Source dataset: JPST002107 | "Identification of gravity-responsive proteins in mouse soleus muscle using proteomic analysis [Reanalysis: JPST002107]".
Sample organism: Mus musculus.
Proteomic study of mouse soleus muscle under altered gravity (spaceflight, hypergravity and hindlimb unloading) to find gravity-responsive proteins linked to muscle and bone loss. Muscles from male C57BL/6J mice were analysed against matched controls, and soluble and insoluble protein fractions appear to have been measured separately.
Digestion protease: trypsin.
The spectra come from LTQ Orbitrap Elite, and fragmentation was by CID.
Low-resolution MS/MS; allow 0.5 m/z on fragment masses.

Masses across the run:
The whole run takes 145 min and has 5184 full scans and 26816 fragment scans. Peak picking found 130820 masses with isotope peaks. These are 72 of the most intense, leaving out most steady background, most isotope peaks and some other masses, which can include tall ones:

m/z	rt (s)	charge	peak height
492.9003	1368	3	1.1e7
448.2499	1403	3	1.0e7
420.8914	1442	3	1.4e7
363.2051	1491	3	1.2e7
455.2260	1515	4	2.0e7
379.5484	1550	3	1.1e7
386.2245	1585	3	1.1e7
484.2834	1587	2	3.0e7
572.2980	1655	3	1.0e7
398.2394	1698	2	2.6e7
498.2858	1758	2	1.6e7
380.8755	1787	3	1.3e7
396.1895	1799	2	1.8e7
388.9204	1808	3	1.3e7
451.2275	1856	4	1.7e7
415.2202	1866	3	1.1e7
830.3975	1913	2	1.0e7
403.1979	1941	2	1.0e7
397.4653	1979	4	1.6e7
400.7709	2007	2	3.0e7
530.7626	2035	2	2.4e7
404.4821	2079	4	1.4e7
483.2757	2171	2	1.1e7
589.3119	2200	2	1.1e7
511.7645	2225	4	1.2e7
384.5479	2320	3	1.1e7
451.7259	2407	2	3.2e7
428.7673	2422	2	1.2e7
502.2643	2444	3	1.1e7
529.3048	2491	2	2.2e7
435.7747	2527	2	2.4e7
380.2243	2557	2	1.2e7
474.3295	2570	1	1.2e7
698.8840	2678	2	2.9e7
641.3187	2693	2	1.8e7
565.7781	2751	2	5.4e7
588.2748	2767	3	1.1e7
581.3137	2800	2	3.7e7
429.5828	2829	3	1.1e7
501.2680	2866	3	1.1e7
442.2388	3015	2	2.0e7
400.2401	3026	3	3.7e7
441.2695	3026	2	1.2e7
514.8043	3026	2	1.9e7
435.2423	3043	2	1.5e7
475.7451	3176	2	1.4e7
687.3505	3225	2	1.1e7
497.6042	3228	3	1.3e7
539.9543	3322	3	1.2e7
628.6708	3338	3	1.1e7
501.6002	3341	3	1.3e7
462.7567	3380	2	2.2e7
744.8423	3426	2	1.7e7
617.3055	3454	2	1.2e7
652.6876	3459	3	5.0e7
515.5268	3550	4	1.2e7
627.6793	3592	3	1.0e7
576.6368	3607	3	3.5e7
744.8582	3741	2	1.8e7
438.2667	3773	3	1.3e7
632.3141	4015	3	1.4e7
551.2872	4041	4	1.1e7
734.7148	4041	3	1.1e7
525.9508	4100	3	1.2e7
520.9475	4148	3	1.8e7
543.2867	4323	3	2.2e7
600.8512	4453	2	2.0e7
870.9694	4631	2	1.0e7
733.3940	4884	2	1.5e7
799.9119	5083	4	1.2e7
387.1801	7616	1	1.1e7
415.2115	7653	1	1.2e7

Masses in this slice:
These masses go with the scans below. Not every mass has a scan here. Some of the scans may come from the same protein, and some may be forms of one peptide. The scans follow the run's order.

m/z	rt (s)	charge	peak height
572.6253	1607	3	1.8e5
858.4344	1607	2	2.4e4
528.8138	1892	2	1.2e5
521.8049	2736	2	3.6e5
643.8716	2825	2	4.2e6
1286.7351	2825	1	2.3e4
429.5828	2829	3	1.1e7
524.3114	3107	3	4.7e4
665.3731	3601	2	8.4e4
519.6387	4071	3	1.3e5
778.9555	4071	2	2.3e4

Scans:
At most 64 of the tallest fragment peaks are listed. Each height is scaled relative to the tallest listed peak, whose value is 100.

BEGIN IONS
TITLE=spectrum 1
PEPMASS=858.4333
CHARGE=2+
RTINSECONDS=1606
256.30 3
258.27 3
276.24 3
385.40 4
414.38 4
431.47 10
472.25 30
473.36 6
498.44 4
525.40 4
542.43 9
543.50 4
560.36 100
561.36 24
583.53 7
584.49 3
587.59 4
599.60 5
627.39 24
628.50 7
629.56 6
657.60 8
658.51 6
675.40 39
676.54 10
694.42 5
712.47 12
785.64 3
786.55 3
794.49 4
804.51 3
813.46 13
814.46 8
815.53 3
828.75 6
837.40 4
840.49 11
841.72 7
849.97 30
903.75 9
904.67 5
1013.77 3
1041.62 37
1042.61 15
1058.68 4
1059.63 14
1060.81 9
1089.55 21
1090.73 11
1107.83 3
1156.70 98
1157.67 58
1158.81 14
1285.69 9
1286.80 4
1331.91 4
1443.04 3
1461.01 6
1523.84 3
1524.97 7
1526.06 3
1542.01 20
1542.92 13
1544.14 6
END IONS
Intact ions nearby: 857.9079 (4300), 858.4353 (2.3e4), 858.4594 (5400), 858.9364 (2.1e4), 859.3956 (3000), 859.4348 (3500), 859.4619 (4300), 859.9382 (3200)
Assigned peaks:
431.47 → y3
560.36 → y4
675.40 → y5
804.51 → y6
1089.55 → y9
256.30 → b2
385.40 → b3
498.44 → b4
627.39 → b5
813.46 → b7
1041.62 → b9
1156.70 → b10
1285.69 → b11
1542.01 → b13
414.38 → y3-NH3
542.43 → y4-H2O
1523.84 → b13-H2O
543.50 → y4-H2O isotope
561.36 → y4 isotope
628.50 → b5 isotope
676.54 → y5 isotope
814.46 → b7 isotope
1042.61 → b9 isotope
1090.73 → y9 isotope
1157.67 → b10 isotope
1286.80 → b11 isotope
1542.92 → b13 isotope
Putative IDs: {"VRELEGEVEN(+0.98)EQKR": "near certain, 99%"}

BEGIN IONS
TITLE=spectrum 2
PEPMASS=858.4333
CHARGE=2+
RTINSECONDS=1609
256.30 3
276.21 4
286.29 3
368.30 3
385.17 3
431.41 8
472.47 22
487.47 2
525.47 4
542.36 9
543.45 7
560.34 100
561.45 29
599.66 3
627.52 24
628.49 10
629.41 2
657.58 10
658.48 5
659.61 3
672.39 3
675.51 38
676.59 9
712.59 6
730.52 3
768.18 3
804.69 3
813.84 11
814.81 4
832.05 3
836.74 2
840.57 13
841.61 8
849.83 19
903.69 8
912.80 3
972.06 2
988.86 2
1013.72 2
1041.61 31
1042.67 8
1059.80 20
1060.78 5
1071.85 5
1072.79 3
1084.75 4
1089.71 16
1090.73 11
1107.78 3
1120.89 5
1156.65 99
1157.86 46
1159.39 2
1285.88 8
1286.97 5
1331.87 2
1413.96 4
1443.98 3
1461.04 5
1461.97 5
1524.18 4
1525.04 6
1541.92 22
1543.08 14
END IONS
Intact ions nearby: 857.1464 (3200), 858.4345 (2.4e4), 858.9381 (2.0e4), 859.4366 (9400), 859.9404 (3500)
Same precursor as scan 1 and at about the same time. Recurring here: that scan's b10, b11, b13, y3, y4, y5, y6 and y9.
Assigned peaks:
431.41 → y3
560.34 → y4
675.51 → y5
804.69 → y6
903.69 → y7
1089.71 → y9
1331.87 → y11
1461.04 → y12
256.30 → b2
627.52 → b5
813.84 → b7
912.80 → b8
1041.61 → b9
1156.65 → b10
1285.88 → b11
1413.96 → b12
1541.92 → b13
286.29 → y2-NH3
542.36 → y4-H2O
368.30 → b3-NH3
1525.04 → b13-NH3
599.66 → a5
1013.72 → a9
657.58 → y5-H2O or y11-H2O++
849.83 → precursor-H2O++
561.45 → y4 isotope
628.49 → b5 isotope
676.59 → y5 isotope
814.81 → b7 isotope
1042.67 → b9 isotope
1090.73 → y9 isotope
1286.97 → b11 isotope
1461.97 → y12 isotope
1543.08 → b13 isotope
Putative IDs: {"VRELEGEVEN(+0.98)EQKR": "near certain, 99%"}

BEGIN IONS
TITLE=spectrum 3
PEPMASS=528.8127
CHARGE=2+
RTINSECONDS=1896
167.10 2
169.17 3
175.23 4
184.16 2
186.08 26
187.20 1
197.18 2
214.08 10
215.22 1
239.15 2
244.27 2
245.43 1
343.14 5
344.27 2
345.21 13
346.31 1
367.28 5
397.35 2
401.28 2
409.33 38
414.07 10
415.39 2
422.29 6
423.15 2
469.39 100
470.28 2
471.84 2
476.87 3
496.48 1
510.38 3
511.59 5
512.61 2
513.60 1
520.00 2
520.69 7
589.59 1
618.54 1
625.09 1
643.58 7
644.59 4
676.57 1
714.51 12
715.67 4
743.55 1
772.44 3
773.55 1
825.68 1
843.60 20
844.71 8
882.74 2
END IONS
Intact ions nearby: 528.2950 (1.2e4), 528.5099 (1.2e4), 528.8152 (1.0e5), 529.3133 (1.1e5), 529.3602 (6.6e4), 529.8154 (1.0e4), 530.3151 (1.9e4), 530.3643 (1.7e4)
Assigned peaks:
175.23 → y1
345.21 → y3
643.58 → y5
714.51 → y6
843.60 → y7
422.29 → y7++
214.08 → b2
343.14 → b3
414.07 → b4
197.18 → b2-NH3
510.38 → b5-NH3
186.08 → a2
644.59 → y5 isotope
715.67 → y6 isotope
844.71 → y7 isotope
Putative IDs: {"NVEAIK(+57.02)GLR": "likely, 75%", "anything else": "long shot, 25%"}

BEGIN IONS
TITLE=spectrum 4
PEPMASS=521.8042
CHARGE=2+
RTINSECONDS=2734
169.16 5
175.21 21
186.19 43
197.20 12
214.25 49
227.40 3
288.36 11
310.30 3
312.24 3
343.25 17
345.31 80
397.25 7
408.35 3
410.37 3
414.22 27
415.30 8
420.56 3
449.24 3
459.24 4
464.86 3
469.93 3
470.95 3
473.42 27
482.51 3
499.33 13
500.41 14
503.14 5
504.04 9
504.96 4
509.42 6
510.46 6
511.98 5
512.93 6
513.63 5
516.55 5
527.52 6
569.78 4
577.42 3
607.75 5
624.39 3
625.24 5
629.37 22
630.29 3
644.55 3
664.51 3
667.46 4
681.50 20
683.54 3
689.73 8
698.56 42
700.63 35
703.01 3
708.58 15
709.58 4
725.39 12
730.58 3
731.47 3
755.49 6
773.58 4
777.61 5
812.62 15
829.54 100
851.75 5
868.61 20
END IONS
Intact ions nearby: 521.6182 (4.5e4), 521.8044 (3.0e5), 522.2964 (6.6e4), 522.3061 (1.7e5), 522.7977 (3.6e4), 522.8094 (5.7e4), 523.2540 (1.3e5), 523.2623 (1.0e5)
Assigned peaks:
175.21 → y1
288.36 → y2
345.31 → y3
629.37 → y5
700.63 → y6
829.54 → y7
464.86 → y8++
214.25 → b2
343.25 → b3
414.22 → b4
698.56 → b6
755.49 → b7
868.61 → b8
683.54 → y6-NH3
812.62 → y7-NH3
197.20 → b2-NH3
397.25 → b4-NH3
509.42 → b5-H2O
681.50 → b6-NH3
186.19 → a2
499.33 → y4-NH3 or a5
512.93 → precursor-H2O++
630.29 → y5 isotope
Putative IDs: {"NVEAIK(+43.01)GLR": "very likely, 90%"}

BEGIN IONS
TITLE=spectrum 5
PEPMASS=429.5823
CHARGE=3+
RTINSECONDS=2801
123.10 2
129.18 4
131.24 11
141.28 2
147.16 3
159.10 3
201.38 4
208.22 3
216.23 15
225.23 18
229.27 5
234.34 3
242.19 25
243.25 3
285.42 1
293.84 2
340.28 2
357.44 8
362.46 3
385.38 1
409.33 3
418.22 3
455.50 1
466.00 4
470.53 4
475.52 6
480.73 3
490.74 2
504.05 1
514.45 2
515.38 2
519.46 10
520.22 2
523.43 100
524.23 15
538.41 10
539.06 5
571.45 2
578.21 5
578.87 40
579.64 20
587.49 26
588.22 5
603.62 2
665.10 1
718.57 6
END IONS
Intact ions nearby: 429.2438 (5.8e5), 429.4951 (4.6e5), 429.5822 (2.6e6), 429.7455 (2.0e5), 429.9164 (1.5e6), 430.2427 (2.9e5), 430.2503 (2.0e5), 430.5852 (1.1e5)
Assigned peaks:
147.16 → y1
234.34 → y2
362.46 → y3
475.52 → y4
603.62 → y5
718.57 → y6
409.33 → y7++
466.00 → y8++
523.43 → y9++
587.49 → y10++
242.19 → b2
357.44 → b3
470.53 → b4
216.23 → y2-H2O
225.23 → b2-NH3
Putative IDs: {"LQDLVDKLQSK": "near certain, 99%"}

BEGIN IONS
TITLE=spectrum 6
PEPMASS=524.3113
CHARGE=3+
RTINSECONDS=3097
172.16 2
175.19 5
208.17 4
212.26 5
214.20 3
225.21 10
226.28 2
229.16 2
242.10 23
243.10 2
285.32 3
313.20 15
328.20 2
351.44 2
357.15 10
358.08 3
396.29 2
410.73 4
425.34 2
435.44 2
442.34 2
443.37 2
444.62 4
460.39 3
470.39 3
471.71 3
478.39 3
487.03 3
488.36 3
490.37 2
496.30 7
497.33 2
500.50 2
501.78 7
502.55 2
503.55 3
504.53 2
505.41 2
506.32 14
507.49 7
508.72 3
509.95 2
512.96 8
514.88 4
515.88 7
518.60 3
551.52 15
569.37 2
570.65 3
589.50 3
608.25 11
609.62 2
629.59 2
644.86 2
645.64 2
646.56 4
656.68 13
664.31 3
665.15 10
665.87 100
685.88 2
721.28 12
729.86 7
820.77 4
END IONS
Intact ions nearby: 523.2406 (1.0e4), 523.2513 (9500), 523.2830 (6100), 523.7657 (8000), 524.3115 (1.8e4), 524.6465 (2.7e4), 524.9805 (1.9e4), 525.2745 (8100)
Assigned peaks:
501.78 → y8++
551.52 → y9++
608.25 → y10++
665.87 → y11++
242.10 → b2
357.15 → b3
470.39 → b4
225.21 → b2-NH3
214.20 → a2
656.68 → y11-H2O++ or y11-NH3++
358.08 → b3 isotope
Putative IDs: {"LQDLVDKLQSK(+57.02)VK": "toss-up, 45%", "LQDLVDK(+57.02)LQSKVK": "long shot, 25%", "anything else": "long shot, 30%"}
Same sequence; the site is what is uncertain.

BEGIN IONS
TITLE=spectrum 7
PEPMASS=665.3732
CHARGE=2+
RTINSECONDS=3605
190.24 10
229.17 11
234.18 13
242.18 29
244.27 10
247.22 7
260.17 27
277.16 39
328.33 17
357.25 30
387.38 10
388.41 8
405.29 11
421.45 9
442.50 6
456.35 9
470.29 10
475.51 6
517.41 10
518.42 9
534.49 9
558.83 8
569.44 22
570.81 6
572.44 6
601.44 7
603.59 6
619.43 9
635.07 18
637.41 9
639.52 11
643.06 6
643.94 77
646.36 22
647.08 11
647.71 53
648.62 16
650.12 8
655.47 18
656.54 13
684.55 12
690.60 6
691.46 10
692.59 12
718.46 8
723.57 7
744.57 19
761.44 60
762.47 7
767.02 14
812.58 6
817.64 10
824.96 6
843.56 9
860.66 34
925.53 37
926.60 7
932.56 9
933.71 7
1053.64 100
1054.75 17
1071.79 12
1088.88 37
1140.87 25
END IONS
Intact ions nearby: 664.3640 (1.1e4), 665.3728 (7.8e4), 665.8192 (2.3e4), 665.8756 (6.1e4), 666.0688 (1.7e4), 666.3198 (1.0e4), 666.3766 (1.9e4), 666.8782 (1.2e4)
Assigned peaks: no assignments
Putative IDs: unidentified

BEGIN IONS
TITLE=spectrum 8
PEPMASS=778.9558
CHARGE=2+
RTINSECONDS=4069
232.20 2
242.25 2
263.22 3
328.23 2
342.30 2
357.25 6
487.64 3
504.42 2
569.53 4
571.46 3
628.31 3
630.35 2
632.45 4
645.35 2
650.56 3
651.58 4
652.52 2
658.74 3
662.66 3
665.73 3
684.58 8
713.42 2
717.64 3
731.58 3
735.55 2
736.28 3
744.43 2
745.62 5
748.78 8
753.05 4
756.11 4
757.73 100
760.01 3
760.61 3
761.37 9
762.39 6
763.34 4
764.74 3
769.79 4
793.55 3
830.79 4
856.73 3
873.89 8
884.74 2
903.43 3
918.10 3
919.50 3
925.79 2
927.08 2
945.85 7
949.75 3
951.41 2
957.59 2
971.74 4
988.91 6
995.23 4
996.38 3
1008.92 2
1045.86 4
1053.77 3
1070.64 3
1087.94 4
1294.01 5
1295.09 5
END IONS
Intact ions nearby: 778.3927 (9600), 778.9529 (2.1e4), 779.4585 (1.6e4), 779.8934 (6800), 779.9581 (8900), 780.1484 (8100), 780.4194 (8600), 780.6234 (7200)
Relative to scan 5, this peptide measures about 270.17 Da heavier. Recurring here: scan 5's b2 and b3. Shifted by that mass: that scan's y2 to 504.42 (y4 here), y3 to 632.45 (y5 here), y4 to 745.62 (y6 here), y5 to 873.89 (y7 here), y6 to 988.91 (y8 here).
Assigned peaks:
504.42 → y4
632.45 → y5
745.62 → y6
873.89 → y7
988.91 → y8
1087.94 → y9
242.25 → b2
357.25 → b3
569.53 → b5
684.58 → b6
925.79 → b8
1053.77 → b9
856.73 → y7-NH3
971.74 → y8-NH3
1294.01 → b11-H2O
1295.09 → b11-H2O isotope
Putative IDs: {"LQDLVDKLQSK(+43.01)VK": "very likely, 85%", "anything else": "long shot, 15%"}

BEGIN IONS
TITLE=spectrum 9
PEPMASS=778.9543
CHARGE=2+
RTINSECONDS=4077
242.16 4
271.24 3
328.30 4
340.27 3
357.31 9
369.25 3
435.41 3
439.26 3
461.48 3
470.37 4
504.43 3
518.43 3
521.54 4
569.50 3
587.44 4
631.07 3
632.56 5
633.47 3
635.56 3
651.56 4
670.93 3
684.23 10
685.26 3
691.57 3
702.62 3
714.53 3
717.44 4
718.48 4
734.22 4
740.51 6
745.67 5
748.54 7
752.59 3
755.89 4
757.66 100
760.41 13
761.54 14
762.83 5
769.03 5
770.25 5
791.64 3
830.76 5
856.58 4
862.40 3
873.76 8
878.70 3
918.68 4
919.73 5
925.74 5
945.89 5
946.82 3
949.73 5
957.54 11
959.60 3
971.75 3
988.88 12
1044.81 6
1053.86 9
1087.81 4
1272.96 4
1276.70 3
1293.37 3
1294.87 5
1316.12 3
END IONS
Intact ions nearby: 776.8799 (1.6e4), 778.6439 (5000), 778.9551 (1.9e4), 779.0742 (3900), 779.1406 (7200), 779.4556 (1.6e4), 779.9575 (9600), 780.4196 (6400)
Same precursor as scan 8 and at about the same time. Shared peaks include scan 8's b8, b9, y4, y5, y6, y7, y8 and y9.
Assigned peaks:
504.43 → y4
632.56 → y5
745.67 → y6
873.76 → y7
988.88 → y8
1087.81 → y9
357.31 → b3
470.37 → b4
569.50 → b5
925.74 → b8
1053.86 → b9
971.75 → y8-NH3
340.27 → b3-NH3
1294.87 → b11-NH3
Putative IDs: {"LQDLVDKLQSK(+43.01)VK": "likely, 80%", "anything else": "long shot, 20%"}

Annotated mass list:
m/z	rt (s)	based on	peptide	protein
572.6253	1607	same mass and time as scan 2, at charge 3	VRELEGEVEN(+0.98)EQKR	Myh1 (or a close relative)
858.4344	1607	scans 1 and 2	VRELEGEVEN(+0.98)EQKR	Myh1 (or a close relative)
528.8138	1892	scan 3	NVEAIK(+57.02)GLR (uncertain)	Myh1, if the peptide is right
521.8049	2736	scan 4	NVEAIK(+43.01)GLR	Myh1
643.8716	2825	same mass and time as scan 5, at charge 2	LQDLVDKLQSK	Myh1
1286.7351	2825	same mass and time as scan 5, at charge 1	LQDLVDKLQSK	Myh1
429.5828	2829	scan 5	LQDLVDKLQSK	Myh1
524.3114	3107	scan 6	LQDLVDKLQSK(+57.02)VK (only a guess)	Myh1, if the peptide is right
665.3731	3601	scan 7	unknown	-
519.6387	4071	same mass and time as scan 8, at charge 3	LQDLVDKLQSK(+43.01)VK	Myh1
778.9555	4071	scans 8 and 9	LQDLVDKLQSK(+43.01)VK	Myh1

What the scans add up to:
- Scans 1, 2, 4, 5 and 8: 4 peptides of Myosin-1 (Myh1, Q5SX40). These scans cover residues 1826-1848 and 1871-1883 of its 1942 residues. 1 of the peptides could also come from a close relative. Scans 3, 6 and 9 may belong here too.